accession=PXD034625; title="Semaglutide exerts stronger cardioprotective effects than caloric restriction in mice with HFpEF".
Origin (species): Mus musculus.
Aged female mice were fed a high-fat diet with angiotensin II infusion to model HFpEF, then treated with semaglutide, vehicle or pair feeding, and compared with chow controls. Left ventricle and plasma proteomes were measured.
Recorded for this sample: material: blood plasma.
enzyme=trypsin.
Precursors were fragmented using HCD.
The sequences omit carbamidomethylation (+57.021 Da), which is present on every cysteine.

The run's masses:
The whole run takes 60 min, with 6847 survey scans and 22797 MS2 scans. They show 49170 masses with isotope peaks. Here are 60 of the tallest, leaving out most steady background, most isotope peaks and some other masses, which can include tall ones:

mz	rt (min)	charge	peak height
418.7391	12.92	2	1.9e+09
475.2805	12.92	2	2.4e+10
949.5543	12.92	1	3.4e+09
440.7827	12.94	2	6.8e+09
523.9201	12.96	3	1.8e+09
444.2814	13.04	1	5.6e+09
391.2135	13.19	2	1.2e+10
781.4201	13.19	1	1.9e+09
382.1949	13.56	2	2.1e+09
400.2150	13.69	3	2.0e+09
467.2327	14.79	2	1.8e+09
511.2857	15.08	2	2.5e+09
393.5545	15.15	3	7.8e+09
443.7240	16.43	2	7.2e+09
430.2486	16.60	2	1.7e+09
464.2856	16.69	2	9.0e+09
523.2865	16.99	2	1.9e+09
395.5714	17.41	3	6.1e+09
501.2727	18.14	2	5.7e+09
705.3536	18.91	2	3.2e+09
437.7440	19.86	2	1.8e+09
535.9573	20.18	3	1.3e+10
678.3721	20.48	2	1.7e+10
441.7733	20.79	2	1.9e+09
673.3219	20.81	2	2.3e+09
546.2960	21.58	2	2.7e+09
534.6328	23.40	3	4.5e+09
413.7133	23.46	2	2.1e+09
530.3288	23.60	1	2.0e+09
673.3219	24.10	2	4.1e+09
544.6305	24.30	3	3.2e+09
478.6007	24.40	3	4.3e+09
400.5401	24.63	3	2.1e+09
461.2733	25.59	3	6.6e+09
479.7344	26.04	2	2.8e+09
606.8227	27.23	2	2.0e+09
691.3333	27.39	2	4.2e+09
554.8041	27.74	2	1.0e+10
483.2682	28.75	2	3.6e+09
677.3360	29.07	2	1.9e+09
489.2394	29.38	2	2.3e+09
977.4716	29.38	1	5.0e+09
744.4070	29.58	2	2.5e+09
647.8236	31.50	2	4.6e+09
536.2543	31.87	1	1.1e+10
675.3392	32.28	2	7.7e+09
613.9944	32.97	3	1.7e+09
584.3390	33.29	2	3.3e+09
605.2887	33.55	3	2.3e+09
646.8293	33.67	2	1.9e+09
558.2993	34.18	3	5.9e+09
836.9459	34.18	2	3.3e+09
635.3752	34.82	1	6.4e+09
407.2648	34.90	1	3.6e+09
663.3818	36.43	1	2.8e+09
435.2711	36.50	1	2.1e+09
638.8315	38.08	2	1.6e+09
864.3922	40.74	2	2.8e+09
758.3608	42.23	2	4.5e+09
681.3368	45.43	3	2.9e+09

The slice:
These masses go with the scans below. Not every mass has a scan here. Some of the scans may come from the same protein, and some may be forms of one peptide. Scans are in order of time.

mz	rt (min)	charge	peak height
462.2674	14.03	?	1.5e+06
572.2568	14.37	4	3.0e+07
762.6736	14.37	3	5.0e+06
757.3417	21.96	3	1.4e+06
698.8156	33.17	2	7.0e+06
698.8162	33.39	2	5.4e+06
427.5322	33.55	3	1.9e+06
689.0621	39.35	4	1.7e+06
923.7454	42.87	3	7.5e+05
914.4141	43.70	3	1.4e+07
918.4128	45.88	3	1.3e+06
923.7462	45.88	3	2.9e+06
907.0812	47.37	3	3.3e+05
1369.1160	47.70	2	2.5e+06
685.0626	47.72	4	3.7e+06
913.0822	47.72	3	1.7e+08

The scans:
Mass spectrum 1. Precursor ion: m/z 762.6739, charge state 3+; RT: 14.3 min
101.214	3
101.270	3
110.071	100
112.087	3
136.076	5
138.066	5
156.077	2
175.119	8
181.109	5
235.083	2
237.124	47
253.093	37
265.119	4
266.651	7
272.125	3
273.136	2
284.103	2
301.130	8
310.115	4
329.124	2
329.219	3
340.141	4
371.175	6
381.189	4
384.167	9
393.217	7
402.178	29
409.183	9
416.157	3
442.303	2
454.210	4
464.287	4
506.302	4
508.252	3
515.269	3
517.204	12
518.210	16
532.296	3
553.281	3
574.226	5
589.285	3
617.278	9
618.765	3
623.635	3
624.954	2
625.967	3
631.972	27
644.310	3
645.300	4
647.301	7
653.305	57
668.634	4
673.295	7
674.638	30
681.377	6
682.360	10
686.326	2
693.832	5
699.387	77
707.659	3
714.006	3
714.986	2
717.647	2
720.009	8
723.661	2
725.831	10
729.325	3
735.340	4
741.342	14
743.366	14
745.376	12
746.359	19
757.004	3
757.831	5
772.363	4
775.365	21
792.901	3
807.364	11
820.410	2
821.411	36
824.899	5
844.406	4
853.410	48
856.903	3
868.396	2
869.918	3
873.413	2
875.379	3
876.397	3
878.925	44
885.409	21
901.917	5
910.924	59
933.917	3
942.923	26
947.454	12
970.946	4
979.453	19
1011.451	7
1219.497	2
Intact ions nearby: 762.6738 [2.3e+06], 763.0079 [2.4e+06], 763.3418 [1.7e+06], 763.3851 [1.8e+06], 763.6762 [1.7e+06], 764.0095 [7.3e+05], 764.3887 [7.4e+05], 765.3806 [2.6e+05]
Candidate: TYHDGVVTINM[+15.9949]M[+15.9949]CAESNRR
ID confidence: 99%
Interpreted peaks: y_1 at 175.12 | y_4 at 532.30 | y_4(2+) at 266.65 | y_12(2+) at 757.83 | y_13(2+) at 807.36 | y_14(2+) at 856.90 | y_15(2+) at 885.41 | y_16(2+) at 942.92 | y_17(2+) at 1011.45 | y_17(3+) at 674.64 | b_2 at 265.12 | b_3 at 402.18 | b_4 at 517.20 | b_5 at 574.23 | b_6 at 673.30 | b_7 at 772.36 | b_8 at 873.41 | y_4-17 at 515.27 | y_5-17 at 644.31 | y_7-17 at 875.38 | y_12-64(2+) at 725.83 | y_13-64(2+) at 775.37 | y_14-64(2+) at 824.90 | y_15-64(2+) at 853.41 | y_15-18(2+) at 876.40 | y_16-64(2+) at 910.92 | y_16-18(2+) at 933.92 | y_17-64(2+) at 979.45 | b_3-18 at 384.17 | a_2 at 237.12 | a_6 at 645.30 | precursor-64(3+) at 741.34 | precursor-17(3+) at 757.00 | int DGV at 272.13 | int HDG at 310.12 | int HDGV at 409.18 | int YHD at 416.16 | H immonium at 110.07 | R-17 immonium at 112.09 | Y immonium at 136.08

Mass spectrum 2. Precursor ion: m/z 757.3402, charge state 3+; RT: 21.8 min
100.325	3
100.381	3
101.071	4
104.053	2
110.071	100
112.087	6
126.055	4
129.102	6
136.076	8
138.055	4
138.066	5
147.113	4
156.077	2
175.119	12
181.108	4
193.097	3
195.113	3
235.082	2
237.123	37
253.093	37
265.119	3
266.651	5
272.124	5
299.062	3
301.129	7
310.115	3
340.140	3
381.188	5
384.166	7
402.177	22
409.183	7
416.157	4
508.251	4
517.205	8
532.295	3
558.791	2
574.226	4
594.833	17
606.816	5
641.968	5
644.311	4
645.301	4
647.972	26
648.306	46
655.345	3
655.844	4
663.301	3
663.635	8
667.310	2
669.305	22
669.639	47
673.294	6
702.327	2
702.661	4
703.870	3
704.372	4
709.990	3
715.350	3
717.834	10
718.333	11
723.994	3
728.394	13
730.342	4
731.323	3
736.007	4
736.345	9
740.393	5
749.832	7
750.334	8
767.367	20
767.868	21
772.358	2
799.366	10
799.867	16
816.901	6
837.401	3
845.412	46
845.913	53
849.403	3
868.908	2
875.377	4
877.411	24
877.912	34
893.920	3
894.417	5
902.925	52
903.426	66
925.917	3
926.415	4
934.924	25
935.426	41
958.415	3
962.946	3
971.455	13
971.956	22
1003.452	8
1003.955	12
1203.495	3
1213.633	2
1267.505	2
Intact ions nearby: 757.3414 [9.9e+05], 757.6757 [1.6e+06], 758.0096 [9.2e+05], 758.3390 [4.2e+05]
Candidate: TYHDGVVTINM[+15.9949]MCAESNRR
ID confidence: 50%
Could also be: TYHDGVVTINMM[+15.9949]CAESNRR 40%
The site of the modification is ambiguous.
Interpreted peaks (first sequence): y_1 at 175.12 | y_4 at 532.30 | y_4(2+) at 266.65 | y_12(2+) at 749.83 | y_13(2+) at 799.37 | y_15(2+) at 877.41 | y_16(2+) at 934.92 | y_17(2+) at 1003.45 | y_17(3+) at 669.31 | b_2 at 265.12 | b_3 at 402.18 | b_4 at 517.21 | b_5 at 574.23 | b_6 at 673.29 | b_7 at 772.36 | y_5-17 at 644.31 | y_6-17 at 715.35 | y_7-17 at 875.38 | y_10-17 at 1267.51 | y_12-64(2+) at 717.83 | y_13-64(2+) at 767.37 | y_15-64(2+) at 845.41 | y_16-64(2+) at 902.93 | y_16-18(2+) at 925.92 | y_16-17(2+) at 926.42 | y_17-64(2+) at 971.46 | b_3-18 at 384.17 | a_2 at 237.12 | a_6 at 645.30 | precursor-64(3+) at 736.01 | int DGV at 272.12 | int HDG at 310.12 | int HDGV at 409.18 | int YHD at 416.16 | M immonium at 104.05 | H immonium at 110.07 | R-17 immonium at 112.09 | Y immonium at 136.08 | y_17(3+) 13C at 669.64 | y_12-64(2+) 13C at 718.33 | precursor-64(3+) 13C at 736.35 | y_12(2+) 13C at 750.33 | y_13-64(2+) 13C at 767.87 | y_13(2+) 13C at 799.87 | y_15-64(2+) 13C at 845.91 | y_15(2+) 13C at 877.91 | y_16-64(2+) 13C at 903.43 | y_16(2+) 13C at 935.43 | y_17-64(2+) 13C at 971.96 | y_17(2+) 13C at 1003.96

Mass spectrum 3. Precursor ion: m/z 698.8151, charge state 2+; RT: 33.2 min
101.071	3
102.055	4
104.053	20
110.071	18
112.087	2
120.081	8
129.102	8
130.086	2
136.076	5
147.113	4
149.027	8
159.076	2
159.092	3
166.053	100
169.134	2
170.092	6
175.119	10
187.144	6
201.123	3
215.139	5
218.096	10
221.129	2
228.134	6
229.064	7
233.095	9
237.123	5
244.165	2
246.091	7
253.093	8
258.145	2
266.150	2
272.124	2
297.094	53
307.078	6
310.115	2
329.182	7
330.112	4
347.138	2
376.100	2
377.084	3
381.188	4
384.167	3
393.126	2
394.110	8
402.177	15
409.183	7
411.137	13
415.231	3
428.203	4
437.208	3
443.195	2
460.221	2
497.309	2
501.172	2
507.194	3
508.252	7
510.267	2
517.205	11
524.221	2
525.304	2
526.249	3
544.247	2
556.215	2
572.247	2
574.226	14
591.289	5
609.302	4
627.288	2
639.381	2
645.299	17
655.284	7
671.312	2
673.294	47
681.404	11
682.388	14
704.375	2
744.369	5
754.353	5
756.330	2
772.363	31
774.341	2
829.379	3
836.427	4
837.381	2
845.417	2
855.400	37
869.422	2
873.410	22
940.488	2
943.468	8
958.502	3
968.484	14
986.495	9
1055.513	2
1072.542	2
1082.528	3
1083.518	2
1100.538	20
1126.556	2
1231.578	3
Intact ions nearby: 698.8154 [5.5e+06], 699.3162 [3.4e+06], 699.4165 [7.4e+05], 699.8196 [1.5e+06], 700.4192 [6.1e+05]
Relative to scan 1, the neutral mass is about 889.38 Da lighter. Recurring here: scan 1's b_3, b_4, b_5, b_6, b_7 and b_8.
Candidate: TYHDGVVTINMM[+15.9949]
ID confidence: 99%
Interpreted peaks: y_1 at 166.05 | y_2 at 297.09 | y_3 at 411.14 | y_4 at 524.22 | b_3 at 402.18 | b_4 at 517.21 | b_5 at 574.23 | b_6 at 673.29 | b_7 at 772.36 | b_8 at 873.41 | b_8(2+) at 437.21 | b_9 at 986.50 | b_10 at 1100.54 | b_11 at 1231.58 | y_1-64 at 102.06 | y_2-64 at 233.10 | y_3-64 at 347.14 | y_3-18 at 393.13 | y_3-17 at 394.11 | y_4-64 at 460.22 | y_4-17 at 507.19 | b_3-18 at 384.17 | b_5-18 at 556.22 | b_6-18 at 655.28 | b_7-18 at 754.35 | b_8-18 at 855.40 | b_8-18(2+) at 428.20 | b_9-18 at 968.48 | b_10-18 at 1082.53 | b_10-17 at 1083.52 | a_2 at 237.12 | a_6 at 645.30 | a_7 at 744.37 | a_8 at 845.42 | a_9 at 958.50 | a_10 at 1072.54 | int TI-28 at 187.14 | int VT at 201.12 | int TI at 215.14 | int NM-28 at 218.10 | int IN at 228.13 | int NM at 246.09 | int HD at 253.09 | int DGV at 272.12 | int HDG at 310.12 | int TIN at 329.18 | int HDGV at 409.18 | M immonium at 104.05 | H immonium at 110.07 | Y immonium at 136.08

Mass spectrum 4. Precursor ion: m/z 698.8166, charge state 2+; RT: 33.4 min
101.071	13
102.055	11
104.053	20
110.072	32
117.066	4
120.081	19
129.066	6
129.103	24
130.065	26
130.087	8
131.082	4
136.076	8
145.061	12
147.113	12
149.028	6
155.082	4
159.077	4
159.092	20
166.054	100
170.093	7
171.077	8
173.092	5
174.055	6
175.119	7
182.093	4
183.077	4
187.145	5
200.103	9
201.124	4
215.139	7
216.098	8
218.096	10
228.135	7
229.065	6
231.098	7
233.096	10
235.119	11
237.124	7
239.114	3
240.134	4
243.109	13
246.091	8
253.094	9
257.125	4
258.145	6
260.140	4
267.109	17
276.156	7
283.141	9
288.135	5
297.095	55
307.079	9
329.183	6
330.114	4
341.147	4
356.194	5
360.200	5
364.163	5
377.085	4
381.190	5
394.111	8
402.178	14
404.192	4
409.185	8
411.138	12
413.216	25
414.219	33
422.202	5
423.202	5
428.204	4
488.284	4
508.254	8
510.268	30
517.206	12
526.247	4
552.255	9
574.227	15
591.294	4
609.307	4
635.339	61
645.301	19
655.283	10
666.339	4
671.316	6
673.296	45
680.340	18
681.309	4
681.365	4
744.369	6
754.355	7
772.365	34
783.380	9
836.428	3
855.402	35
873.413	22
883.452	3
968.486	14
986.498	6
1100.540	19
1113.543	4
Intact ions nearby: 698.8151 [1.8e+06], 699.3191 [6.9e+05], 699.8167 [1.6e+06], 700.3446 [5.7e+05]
Same precursor as scan 3 and at about the same time. The peaks in common include that scan's b_6, b_7, b_8, b_9, b_10, y_1, y_2 and y_3.
Candidate: TYHDGVVTINMM[+15.9949]
ID confidence: 98%
Interpreted peaks: y_1 at 166.05 | y_2 at 297.10 | y_3 at 411.14 | b_3 at 402.18 | b_4 at 517.21 | b_5 at 574.23 | b_6 at 673.30 | b_7 at 772.37 | b_8 at 873.41 | b_9 at 986.50 | b_10 at 1100.54 | y_1-64 at 102.06 | y_2-64 at 233.10 | y_3-17 at 394.11 | b_6-18 at 655.28 | b_7-18 at 754.36 | b_8-18 at 855.40 | b_8-18(2+) at 428.20 | b_9-18 at 968.49 | a_2 at 237.12 | a_6 at 645.30 | a_7 at 744.37 | int TI-28 at 187.15 | int VT at 201.12 | int TI at 215.14 | int NM-28 at 218.10 | int IN at 228.14 | int NM at 246.09 | int HD at 253.09 | int TIN at 329.18 | int HDGV at 409.19 | M immonium at 104.05 | H immonium at 110.07 | Y immonium at 136.08

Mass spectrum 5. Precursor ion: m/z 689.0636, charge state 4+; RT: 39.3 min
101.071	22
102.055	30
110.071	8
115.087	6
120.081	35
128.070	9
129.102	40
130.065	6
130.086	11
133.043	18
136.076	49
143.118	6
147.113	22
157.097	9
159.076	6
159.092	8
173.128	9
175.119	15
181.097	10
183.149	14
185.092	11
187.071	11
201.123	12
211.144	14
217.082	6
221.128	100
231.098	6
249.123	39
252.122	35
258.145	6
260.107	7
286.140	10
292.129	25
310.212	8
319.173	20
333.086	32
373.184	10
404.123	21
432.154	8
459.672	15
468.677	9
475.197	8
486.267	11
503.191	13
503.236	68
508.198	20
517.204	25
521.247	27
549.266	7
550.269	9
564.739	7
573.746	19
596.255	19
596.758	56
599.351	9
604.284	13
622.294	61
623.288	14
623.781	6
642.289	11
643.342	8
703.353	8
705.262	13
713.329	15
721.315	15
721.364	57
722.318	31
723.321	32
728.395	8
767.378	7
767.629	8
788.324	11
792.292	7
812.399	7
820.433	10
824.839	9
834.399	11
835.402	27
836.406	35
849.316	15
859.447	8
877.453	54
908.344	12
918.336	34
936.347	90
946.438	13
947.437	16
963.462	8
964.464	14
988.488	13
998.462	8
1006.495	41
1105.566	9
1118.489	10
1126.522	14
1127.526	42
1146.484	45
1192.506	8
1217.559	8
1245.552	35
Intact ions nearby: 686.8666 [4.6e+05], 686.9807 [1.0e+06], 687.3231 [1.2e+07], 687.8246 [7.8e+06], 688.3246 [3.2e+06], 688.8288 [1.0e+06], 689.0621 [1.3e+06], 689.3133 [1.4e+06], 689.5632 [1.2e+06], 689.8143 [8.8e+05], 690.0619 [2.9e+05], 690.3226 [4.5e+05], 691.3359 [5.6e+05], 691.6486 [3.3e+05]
Candidate: DTCRGDSGSPLVCGDAVEGVVTW[+15.9949]GSR
ID confidence: 90%
Interpreted peaks: y_1 at 175.12 | y_3 at 319.17 | y_4 at 521.25 | y_5 at 622.29 | y_6 at 721.36 | y_7 at 820.43 | y_8 at 877.45 | y_9 at 1006.50 | y_10 at 1105.57 | b_2 at 217.08 | b_6 at 705.26 | b_7 at 792.29 | b_8 at 849.32 | b_9 at 936.35 | b_9(2+) at 468.68 | b_10(2+) at 517.20 | b_11 at 1146.48 | b_11(2+) at 573.75 | b_12 at 1245.55 | b_16(2+) at 824.84 | y_4-18 at 503.24 | y_4-18(2+) at 252.12 | y_5-18 at 604.28 | y_6-18 at 703.35 | y_8-18 at 859.45 | y_9-18 at 988.49 | b_9-18 at 918.34 | b_9-18(2+) at 459.67 | b_10-18(2+) at 508.20 | b_11-18(2+) at 564.74 | a_11 at 1118.49 | a_12 at 1217.56 | int GV-28 at 129.10 | int GV at 157.10 | int DA-28 at 159.08 | int VT-28 at 173.13 | int PL-28 at 183.15 | int SP at 185.09 | int DA at 187.07 | int VT at 201.12 | int PL at 211.14 | int VC at 260.11 | int DAV at 286.14 | int PLV at 310.21 | int CGD at 333.09 | int CGDA at 404.12 | int VCGD at 432.15 | int PLVCGD at 642.29 | E immonium at 102.06 | C(cam) immonium at 133.04 | W immonium at 159.09

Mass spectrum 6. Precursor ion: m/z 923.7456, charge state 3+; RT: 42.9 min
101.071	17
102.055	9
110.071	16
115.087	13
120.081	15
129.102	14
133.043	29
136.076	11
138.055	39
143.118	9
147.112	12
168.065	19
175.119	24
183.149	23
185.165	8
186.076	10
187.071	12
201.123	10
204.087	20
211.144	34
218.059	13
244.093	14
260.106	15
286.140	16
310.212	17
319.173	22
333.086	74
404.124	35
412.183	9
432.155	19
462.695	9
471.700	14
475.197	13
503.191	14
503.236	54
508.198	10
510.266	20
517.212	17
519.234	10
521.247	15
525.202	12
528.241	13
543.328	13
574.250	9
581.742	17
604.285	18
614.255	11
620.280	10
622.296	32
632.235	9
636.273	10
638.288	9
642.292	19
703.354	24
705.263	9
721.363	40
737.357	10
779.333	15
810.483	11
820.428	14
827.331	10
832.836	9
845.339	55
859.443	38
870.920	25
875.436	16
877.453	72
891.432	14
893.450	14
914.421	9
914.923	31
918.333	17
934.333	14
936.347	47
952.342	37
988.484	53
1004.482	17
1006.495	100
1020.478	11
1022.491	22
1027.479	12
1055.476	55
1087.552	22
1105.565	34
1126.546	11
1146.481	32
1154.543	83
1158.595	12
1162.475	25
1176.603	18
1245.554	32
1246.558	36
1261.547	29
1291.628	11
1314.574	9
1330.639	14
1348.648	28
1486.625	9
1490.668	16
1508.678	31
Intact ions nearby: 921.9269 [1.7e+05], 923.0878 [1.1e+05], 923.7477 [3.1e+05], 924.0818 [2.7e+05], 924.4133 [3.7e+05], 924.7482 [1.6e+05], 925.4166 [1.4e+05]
Candidate: DTCRGDSGSPLVCGDAVEGVVTW[+31.9898]GSR
ID confidence: 40%
Interpreted peaks: y_1 at 175.12 | y_3 at 319.17 | y_5 at 638.29 | y_6 at 737.36 | y_8 at 893.45 | y_9 at 1022.49 | b_6 at 705.26 | b_9 at 936.35 | b_11 at 1146.48 | b_12 at 1245.55 | y_4-18 at 519.23 | y_5-18 at 620.28 | y_8-18 at 875.44 | y_9-18 at 1004.48 | y_9-17(2+) at 503.24 | b_9-18 at 918.33 | b_10-18(2+) at 508.20 | E immonium at 102.06 | C(cam) immonium at 133.04 | b_12 13C at 1246.56

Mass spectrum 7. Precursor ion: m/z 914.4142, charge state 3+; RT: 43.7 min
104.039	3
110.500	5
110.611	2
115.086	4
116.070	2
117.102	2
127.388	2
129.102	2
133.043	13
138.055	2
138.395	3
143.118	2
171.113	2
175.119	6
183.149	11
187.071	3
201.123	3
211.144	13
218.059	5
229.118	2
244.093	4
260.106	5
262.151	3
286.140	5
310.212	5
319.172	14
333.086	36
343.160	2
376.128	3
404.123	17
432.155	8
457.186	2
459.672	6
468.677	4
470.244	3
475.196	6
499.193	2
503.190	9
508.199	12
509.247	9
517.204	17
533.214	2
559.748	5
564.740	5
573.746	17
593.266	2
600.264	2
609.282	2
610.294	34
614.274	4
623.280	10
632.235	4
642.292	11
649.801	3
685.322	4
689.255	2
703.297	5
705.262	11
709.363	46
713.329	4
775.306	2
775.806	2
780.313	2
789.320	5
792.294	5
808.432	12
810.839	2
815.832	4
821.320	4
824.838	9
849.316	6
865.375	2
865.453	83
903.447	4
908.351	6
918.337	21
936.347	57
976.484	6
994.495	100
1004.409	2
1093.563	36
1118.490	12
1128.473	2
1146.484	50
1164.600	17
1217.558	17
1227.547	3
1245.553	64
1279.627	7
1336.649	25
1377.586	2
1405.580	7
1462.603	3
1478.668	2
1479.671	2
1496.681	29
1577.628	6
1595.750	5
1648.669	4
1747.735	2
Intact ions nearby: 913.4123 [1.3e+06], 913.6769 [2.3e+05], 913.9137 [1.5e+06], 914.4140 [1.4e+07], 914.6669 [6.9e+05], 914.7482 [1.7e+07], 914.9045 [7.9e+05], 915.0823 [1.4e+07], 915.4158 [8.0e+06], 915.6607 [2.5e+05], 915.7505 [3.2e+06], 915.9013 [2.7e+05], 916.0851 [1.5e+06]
Compared with scan 5, this peptide measures about 12.00 Da lighter. Recurring here: that scan's b_9(2+), b_10(2+), b_11, b_11(2+), b_12, b_16(2+), y_1 and y_3. Shifted by that mass: that scan's y_4 to 509.25, y_5 to 610.29, y_6 to 709.36, y_7 to 808.43, y_8 to 865.45.
Candidate: DTCRGDSGSPLVCGDAVEGVVTW[+3.9949]GSR
ID confidence: 90%
Interpreted peaks: y_1 at 175.12 | y_2 at 262.15 | y_3 at 319.17 | y_4 at 509.25 | y_5 at 610.29 | y_6 at 709.36 | y_7 at 808.43 | y_8 at 865.45 | y_9 at 994.50 | y_10 at 1093.56 | y_11 at 1164.60 | y_12 at 1279.63 | y_13 at 1336.65 | y_14 at 1496.68 | y_15 at 1595.75 | y_17(2+) at 903.45 | b_4 at 533.21 | b_6 at 705.26 | b_7 at 792.29 | b_8 at 849.32 | b_9 at 936.35 | b_9(2+) at 468.68 | b_10(2+) at 517.20 | b_11 at 1146.48 | b_11(2+) at 573.75 | b_12 at 1245.55 | b_12(2+) at 623.28 | b_13 at 1405.58 | b_13(2+) at 703.30 | b_14 at 1462.60 | b_15 at 1577.63 | b_15(2+) at 789.32 | b_16 at 1648.67 | b_16(2+) at 824.84 | b_17 at 1747.74 | y_5-17 at 593.27 | y_9-18 at 976.48 | y_14-18 at 1478.67 | b_9-18 at 918.34 | b_9-18(2+) at 459.67 | b_10-18(2+) at 508.20 | b_11-18 at 1128.47 | b_11-18(2+) at 564.74 | b_12-18 at 1227.55 | b_12-18(2+) at 614.27 | b_15-18(2+) at 780.31 | b_16-18(2+) at 815.83 | b_17-18(2+) at 865.38 | a_8 at 821.32 | a_9 at 908.35 | a_11 at 1118.49 | a_12 at 1217.56 | a_13 at 1377.59 | int AV-28 at 143.12 | int AV at 171.11 | int PL-28 at 183.15 | int DA at 187.07 | int VT at 201.12 | int PL at 211.14 | int CG at 218.06 | int VE at 229.12 | int GDA at 244.09 | int VC at 260.11 | int DAV at 286.14 | int PLV at 310.21 | int CGD at 333.09 | int GDAV at 343.16 | int CGDA at 404.12 | int VCGD at 432.16 | int PLVC at 470.24 | int PLVCGD at 642.29 | C(cam) immonium at 133.04 | y_14-18 13C at 1479.67

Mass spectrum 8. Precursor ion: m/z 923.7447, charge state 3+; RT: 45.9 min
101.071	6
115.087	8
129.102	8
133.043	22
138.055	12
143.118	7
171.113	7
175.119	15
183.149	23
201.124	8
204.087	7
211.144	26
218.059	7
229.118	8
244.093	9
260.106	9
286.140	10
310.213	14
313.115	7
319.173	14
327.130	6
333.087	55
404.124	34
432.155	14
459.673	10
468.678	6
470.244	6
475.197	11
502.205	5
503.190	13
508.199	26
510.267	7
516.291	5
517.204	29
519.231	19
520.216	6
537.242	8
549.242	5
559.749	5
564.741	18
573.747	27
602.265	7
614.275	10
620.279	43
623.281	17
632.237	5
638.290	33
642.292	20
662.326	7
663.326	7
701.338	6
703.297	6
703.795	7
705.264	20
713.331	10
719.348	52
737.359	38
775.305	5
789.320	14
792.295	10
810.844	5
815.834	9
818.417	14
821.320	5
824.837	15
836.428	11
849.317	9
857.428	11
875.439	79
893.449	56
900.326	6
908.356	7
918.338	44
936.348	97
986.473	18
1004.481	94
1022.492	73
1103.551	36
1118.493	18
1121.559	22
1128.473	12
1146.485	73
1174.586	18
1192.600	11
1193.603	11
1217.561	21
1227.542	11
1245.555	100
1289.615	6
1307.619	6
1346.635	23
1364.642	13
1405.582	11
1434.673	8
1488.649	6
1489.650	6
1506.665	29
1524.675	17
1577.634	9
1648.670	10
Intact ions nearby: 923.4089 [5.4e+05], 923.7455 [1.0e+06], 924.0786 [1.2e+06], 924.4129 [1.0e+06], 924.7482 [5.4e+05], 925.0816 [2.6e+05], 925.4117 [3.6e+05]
Relative to scan 5, the neutral mass is about 15.99 Da heavier. The peaks in common include scan 5's b_9(2+), b_10(2+), b_11, b_11(2+), b_12, b_16(2+), y_1 and y_3. Moved by the same mass: scan 5's y_4 to 537.24, y_5 to 638.29, y_6 to 737.36, y_7 to 836.43, y_8 to 893.45.
Candidate: DTCRGDSGSPLVCGDAVEGVVTW[+31.9898]GSR
ID confidence: 90%
Interpreted peaks: y_1 at 175.12 | y_3 at 319.17 | y_4 at 537.24 | y_5 at 638.29 | y_6 at 737.36 | y_7 at 836.43 | y_8 at 893.45 | y_9 at 1022.49 | y_10 at 1121.56 | y_11 at 1192.60 | y_12 at 1307.62 | y_13 at 1364.64 | y_14 at 1524.68 | b_6 at 705.26 | b_7 at 792.30 | b_8 at 849.32 | b_9 at 936.35 | b_9(2+) at 468.68 | b_10(2+) at 517.20 | b_11 at 1146.49 | b_11(2+) at 573.75 | b_12 at 1245.56 | b_12(2+) at 623.28 | b_13 at 1405.58 | b_13(2+) at 703.30 | b_15 at 1577.63 | b_15(2+) at 789.32 | b_16 at 1648.67 | b_16(2+) at 824.84 | y_4-18 at 519.23 | y_4-17 at 520.22 | y_5-18 at 620.28 | y_6-18 at 719.35 | y_7-18 at 818.42 | y_8-18 at 875.44 | y_9-18 at 1004.48 | y_10-18 at 1103.55 | y_11-18 at 1174.59 | y_12-18 at 1289.62 | y_13-18 at 1346.64 | y_14-18 at 1506.67 | b_9-18 at 918.34 | b_9-18(2+) at 459.67 | b_10-18(2+) at 508.20 | b_11-18 at 1128.47 | b_11-18(2+) at 564.74 | b_12-18 at 1227.54 | b_12-18(2+) at 614.28 | b_16-18(2+) at 815.83 | a_8 at 821.32 | a_9 at 908.36 | a_11 at 1118.49 | a_12 at 1217.56 | int AV-28 at 143.12 | int AV at 171.11 | int PL-28 at 183.15 | int VT at 201.12 | int PL at 211.14 | int CG at 218.06 | int VE at 229.12 | int GDA at 244.09 | int VC at 260.11 | int DAV at 286.14 | int PLV at 310.21 | int CGD at 333.09 | int CGDA at 404.12 | int VCGD at 432.16 | int PLVC at 470.24 | int PLVCGD at 642.29 | C(cam) immonium at 133.04 | b_13(2+) 13C at 703.80 | y_11 13C at 1193.60

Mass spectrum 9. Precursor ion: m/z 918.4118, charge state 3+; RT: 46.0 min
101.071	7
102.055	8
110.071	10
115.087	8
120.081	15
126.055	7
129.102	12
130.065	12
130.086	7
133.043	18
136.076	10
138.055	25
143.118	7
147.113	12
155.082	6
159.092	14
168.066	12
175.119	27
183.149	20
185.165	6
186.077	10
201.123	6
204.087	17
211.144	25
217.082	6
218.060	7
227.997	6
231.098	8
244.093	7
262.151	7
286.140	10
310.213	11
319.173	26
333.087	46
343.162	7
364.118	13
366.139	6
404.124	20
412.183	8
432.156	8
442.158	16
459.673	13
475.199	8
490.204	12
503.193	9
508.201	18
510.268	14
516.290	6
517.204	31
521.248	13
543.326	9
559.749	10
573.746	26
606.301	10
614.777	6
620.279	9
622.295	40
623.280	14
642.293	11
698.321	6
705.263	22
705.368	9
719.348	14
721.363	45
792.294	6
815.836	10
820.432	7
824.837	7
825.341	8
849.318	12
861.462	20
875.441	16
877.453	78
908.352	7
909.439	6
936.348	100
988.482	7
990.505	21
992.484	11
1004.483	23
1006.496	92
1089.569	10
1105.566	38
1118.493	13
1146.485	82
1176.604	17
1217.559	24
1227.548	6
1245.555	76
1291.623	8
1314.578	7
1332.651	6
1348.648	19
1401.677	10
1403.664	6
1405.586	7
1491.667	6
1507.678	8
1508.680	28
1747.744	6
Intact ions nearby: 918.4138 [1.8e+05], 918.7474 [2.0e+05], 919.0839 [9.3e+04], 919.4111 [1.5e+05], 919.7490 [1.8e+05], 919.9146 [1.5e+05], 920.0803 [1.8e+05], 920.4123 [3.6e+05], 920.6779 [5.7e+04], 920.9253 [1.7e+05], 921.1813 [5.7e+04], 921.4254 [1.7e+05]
The same neutral mass as scan 5, at another charge, but 7 min later. Shared peaks include that scan's y_3, y_4, y_5, y_6, y_7, y_8, y_9 and y_10.
Candidate: DTCRGDSGSPLVCGDAVEGVVTW[+15.9949]GSR
ID confidence: 90%
Interpreted peaks: y_1 at 175.12 | y_2 at 262.15 | y_3 at 319.17 | y_4 at 521.25 | y_5 at 622.30 | y_6 at 721.36 | y_7 at 820.43 | y_8 at 877.45 | y_9 at 1006.50 | y_10 at 1105.57 | y_11 at 1176.60 | y_12 at 1291.62 | y_13 at 1348.65 | y_14 at 1508.68 | y_17(2+) at 909.44 | b_2 at 217.08 | b_6 at 705.26 | b_7 at 792.29 | b_8 at 849.32 | b_9 at 936.35 | b_10(2+) at 517.20 | b_11 at 1146.49 | b_11(2+) at 573.75 | b_12 at 1245.56 | b_12(2+) at 623.28 | b_13 at 1405.59 | b_16(2+) at 824.84 | b_17 at 1747.74 | y_9-18 at 988.48 | y_14-17 at 1491.67 | b_9-18(2+) at 459.67 | b_10-18(2+) at 508.20 | b_12-18 at 1227.55 | b_16-18(2+) at 815.84 | a_9 at 908.35 | a_11 at 1118.49 | a_12 at 1217.56 | int PL-28 at 183.15 | int VT at 201.12 | int PL at 211.14 | int CG at 218.06 | int GDA at 244.09 | int DAV at 286.14 | int PLV at 310.21 | int CGD at 333.09 | int GDAV at 343.16 | int CGDA at 404.12 | int VCGD at 432.16 | int PLVCGD at 642.29 | E immonium at 102.06 | C(cam) immonium at 133.04 | W immonium at 159.09 | b_16(2+) 13C at 825.34

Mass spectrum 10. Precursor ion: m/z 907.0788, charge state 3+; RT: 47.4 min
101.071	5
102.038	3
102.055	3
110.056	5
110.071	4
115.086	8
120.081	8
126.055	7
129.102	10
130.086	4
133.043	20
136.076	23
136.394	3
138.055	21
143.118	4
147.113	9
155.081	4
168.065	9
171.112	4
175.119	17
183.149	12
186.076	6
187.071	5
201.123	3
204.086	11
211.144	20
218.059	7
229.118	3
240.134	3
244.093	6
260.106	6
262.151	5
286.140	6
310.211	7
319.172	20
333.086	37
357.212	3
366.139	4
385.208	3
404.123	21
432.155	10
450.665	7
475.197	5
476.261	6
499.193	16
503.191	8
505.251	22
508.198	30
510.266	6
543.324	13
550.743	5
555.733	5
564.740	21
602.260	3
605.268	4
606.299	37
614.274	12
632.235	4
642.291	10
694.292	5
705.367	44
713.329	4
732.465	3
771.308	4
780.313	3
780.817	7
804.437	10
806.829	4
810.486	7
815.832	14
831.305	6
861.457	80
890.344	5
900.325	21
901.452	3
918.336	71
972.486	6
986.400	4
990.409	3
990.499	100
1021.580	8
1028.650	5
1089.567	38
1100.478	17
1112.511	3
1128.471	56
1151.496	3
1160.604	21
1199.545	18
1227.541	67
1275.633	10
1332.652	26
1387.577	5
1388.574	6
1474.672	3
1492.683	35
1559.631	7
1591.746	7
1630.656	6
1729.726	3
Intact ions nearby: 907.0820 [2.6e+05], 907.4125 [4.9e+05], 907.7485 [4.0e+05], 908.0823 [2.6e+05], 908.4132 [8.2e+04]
Candidate: DTCRGD[-18.0106]SGSPLVCGDAVEGVVTWGSR
ID confidence: 30%
Could also be: D[-18.0106]TCRGDSGSPLVCGDAVEGVVTWGSR 30%; DTCRGDS[-18.0106]GSPLVCGDAVEGVVTWGSR 15%; DT[-18.0106]CRGDSGSPLVCGDAVEGVVTWGSR 10%
The site of the modification is ambiguous.
Interpreted peaks (first sequence): y_1 at 175.12 | y_2 at 262.15 | y_3 at 319.17 | y_4 at 505.25 | y_5 at 606.30 | y_6 at 705.37 | y_7 at 804.44 | y_8 at 861.46 | y_9 at 990.50 | y_10 at 1089.57 | y_11 at 1160.60 | y_12 at 1275.63 | y_13 at 1332.65 | y_14 at 1492.68 | y_15 at 1591.75 | y_17(2+) at 901.45 | b_8 at 831.31 | b_9 at 918.34 | b_10(2+) at 508.20 | b_11 at 1128.47 | b_11(2+) at 564.74 | b_12 at 1227.54 | b_12(2+) at 614.27 | b_13 at 1387.58 | b_13(2+) at 694.29 | b_15 at 1559.63 | b_15(2+) at 780.31 | b_16 at 1630.66 | b_16(2+) at 815.83 | b_17 at 1729.73 | y_9-18 at 972.49 | y_14-18 at 1474.67 | b_9-18 at 900.33 | b_9-18(2+) at 450.67 | b_10-18(2+) at 499.19 | b_11-18(2+) at 555.73 | b_12-18(2+) at 605.27 | b_15-18(2+) at 771.31 | b_16-18(2+) at 806.83 | a_9 at 890.34 | a_11 at 1100.48 | a_12 at 1199.55 | int AV-28 at 143.12 | int AV at 171.11 | int PL-28 at 183.15 | int DA at 187.07 | int VT at 201.12 | int PL at 211.14 | int CG at 218.06 | int VE at 229.12 | int GDA at 244.09 | int VC at 260.11 | int DAV at 286.14 | int PLV at 310.21 | int CGD at 333.09 | int GVVT at 357.21 | int VEGV at 385.21 | int CGDA at 404.12 | int VCGD at 432.16 | int PLVCGD at 642.29 | E immonium at 102.06 | C(cam) immonium at 133.04 | b_13 13C at 1388.57

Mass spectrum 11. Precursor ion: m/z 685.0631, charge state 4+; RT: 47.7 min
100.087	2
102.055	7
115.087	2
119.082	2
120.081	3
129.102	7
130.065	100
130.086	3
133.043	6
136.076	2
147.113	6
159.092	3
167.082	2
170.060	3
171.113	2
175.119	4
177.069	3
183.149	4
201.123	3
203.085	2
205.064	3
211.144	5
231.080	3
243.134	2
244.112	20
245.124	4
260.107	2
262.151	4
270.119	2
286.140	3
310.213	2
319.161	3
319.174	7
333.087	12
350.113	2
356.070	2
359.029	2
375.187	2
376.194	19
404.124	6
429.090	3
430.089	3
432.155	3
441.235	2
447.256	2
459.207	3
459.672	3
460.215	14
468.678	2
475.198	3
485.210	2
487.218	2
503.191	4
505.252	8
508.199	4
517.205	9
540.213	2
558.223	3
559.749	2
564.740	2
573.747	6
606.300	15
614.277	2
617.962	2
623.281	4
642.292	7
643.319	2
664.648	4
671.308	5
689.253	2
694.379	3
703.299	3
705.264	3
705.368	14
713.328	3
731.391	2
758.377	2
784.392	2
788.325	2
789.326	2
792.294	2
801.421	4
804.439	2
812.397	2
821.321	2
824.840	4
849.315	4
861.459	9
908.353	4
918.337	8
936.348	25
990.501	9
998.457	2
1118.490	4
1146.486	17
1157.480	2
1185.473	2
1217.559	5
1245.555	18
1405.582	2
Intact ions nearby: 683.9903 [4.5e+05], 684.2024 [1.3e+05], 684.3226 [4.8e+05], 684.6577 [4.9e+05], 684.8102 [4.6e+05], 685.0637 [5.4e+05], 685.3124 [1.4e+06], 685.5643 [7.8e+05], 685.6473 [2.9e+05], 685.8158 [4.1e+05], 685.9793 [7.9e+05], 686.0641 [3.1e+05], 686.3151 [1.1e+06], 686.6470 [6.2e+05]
Compared with scan 7, the neutral mass is about 4.00 Da lighter. Recurring here: that scan's b_12(2+), b_13, b_13(2+), b_15(2+), b_16(2+), y_1, y_2 and y_3. Shifted by that mass: scan 7's y_4 to 505.25, y_5 to 606.30, y_6 to 705.37, y_7 to 804.44, y_8 to 861.46.
Candidate: DTCRGDSGSPLVCGDAVEGVVTWGSR
ID confidence: 99%
Interpreted peaks: y_1 at 175.12 | y_2 at 262.15 | y_3 at 319.17 | y_4 at 505.25 | y_5 at 606.30 | y_6 at 705.37 | y_7 at 804.44 | y_8 at 861.46 | y_9 at 990.50 | b_6 at 705.26 | b_7 at 792.29 | b_8 at 849.32 | b_9 at 936.35 | b_9(2+) at 468.68 | b_10(2+) at 517.21 | b_11 at 1146.49 | b_11(2+) at 573.75 | b_12 at 1245.56 | b_12(2+) at 623.28 | b_13 at 1405.58 | b_13(2+) at 703.30 | b_15(2+) at 789.33 | b_16(2+) at 824.84 | y_2-17 at 245.12 | b_9-18 at 918.34 | b_9-18(2+) at 459.67 | b_10-18(2+) at 508.20 | b_11-18(2+) at 564.74 | b_12-18(2+) at 614.28 | a_8 at 821.32 | a_9 at 908.35 | a_11 at 1118.49 | a_12 at 1217.56 | int DAV at 286.14 | int PLV at 310.21 | int CGD at 333.09 | int CGDA at 404.12 | int VCGD at 432.16 | int PLVCGD at 642.29 | E immonium at 102.06 | C(cam) immonium at 133.04 | W immonium at 159.09

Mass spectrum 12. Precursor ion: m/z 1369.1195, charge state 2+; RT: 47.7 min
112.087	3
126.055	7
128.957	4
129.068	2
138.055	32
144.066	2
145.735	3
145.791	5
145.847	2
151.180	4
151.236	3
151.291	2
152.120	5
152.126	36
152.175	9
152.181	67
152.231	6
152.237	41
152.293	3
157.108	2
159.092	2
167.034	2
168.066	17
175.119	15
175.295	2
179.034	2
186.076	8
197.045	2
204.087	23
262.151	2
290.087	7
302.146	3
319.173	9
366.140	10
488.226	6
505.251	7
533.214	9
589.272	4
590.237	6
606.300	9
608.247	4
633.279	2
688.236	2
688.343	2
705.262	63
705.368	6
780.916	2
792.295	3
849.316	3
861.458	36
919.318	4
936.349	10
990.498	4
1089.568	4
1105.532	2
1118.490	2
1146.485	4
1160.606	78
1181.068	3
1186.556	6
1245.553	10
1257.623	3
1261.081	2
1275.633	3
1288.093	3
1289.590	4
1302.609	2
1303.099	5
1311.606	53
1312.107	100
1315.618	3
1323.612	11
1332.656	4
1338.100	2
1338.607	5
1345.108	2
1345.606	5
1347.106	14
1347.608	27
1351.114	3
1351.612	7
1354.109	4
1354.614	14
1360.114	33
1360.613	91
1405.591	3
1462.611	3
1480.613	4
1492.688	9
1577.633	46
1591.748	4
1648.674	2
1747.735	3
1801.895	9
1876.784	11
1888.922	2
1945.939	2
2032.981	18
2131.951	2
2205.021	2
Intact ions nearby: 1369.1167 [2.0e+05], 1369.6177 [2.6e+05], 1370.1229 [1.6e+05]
The same neutral mass as scan 11, at another charge and at about the same time. Shared peaks include scan 11's y_1, y_2, y_3, y_4, y_5, y_6, y_8 and y_9.
Candidate: DTCRGDSGSPLVCGDAVEGVVTWGSR
ID confidence: 99%
Interpreted peaks: y_1 at 175.12 | y_2 at 262.15 | y_3 at 319.17 | y_4 at 505.25 | y_5 at 606.30 | y_6 at 705.37 | y_8 at 861.46 | y_9 at 990.50 | y_10 at 1089.57 | y_11 at 1160.61 | y_12 at 1275.63 | y_13 at 1332.66 | y_14 at 1492.69 | y_15 at 1591.75 | y_17 at 1801.90 | y_18 at 1888.92 | y_19 at 1945.94 | y_20 at 2032.98 | y_22 at 2205.02 | y_23(2+) at 1181.07 | y_24(2+) at 1261.08 | y_25(2+) at 1311.61 | b_4 at 533.21 | b_5 at 590.24 | b_6 at 705.26 | b_7 at 792.30 | b_8 at 849.32 | b_9 at 936.35 | b_11 at 1146.49 | b_12 at 1245.55 | b_13 at 1405.59 | b_14 at 1462.61 | b_15 at 1577.63 | b_16 at 1648.67 | b_17 at 1747.74 | b_18 at 1876.78 | b_21 at 2131.95 | y_1-18 at 157.11 | y_3-17 at 302.15 | y_4-17 at 488.23 | y_5-17 at 589.27 | y_6-17 at 688.34 | y_12-18 at 1257.62 | y_13-17 at 1315.62 | y_25-18(2+) at 1302.61 | y_25-17(2+) at 1303.10 | b_6-17 at 688.24 | b_9-17 at 919.32 | a_11 at 1118.49 | precursor-18(2+) at 1360.11 | precursor-17(2+) at 1360.61 | R-17 immonium at 112.09 | W immonium at 159.09 | y_25(2+) 13C at 1312.11

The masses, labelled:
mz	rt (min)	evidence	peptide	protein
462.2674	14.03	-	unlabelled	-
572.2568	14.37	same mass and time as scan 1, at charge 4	TYHDGVVTINM[+15.9949]M[+15.9949]CAESNRR	Cfd
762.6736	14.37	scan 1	TYHDGVVTINM[+15.9949]M[+15.9949]CAESNRR	Cfd
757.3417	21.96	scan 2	TYHDGVVTINM[+15.9949]MCAESNRR (site uncertain)	Cfd
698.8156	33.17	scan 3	TYHDGVVTINMM[+15.9949]	Cfd
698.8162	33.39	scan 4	TYHDGVVTINMM[+15.9949]	Cfd
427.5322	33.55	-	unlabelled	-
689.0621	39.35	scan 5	DTCRGDSGSPLVCGDAVEGVVTW[+15.9949]GSR	Cfd
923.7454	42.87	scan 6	DTCRGDSGSPLVCGDAVEGVVTW[+31.9898]GSR (only a guess)	Cfd, if the peptide is right
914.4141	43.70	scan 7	DTCRGDSGSPLVCGDAVEGVVTW[+3.9949]GSR	Cfd
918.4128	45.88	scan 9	DTCRGDSGSPLVCGDAVEGVVTW[+15.9949]GSR	Cfd
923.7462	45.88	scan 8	DTCRGDSGSPLVCGDAVEGVVTW[+31.9898]GSR	Cfd
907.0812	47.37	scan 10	DTCRGD[-18.0106]SGSPLVCGDAVEGVVTWGSR (site uncertain)	Cfd
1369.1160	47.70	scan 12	DTCRGDSGSPLVCGDAVEGVVTWGSR	Cfd
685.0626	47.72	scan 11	DTCRGDSGSPLVCGDAVEGVVTWGSR	Cfd
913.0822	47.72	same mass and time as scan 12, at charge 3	DTCRGDSGSPLVCGDAVEGVVTWGSR	Cfd

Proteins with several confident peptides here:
- Scans 1, 2, 3, 4, 5, 7, 8, 9, 10, 11 and 12: 3 peptides of Complement factor D (Cfd, P03953). These scans cover residues 184-228 of its 259 residues. Scan 6 may belong here too.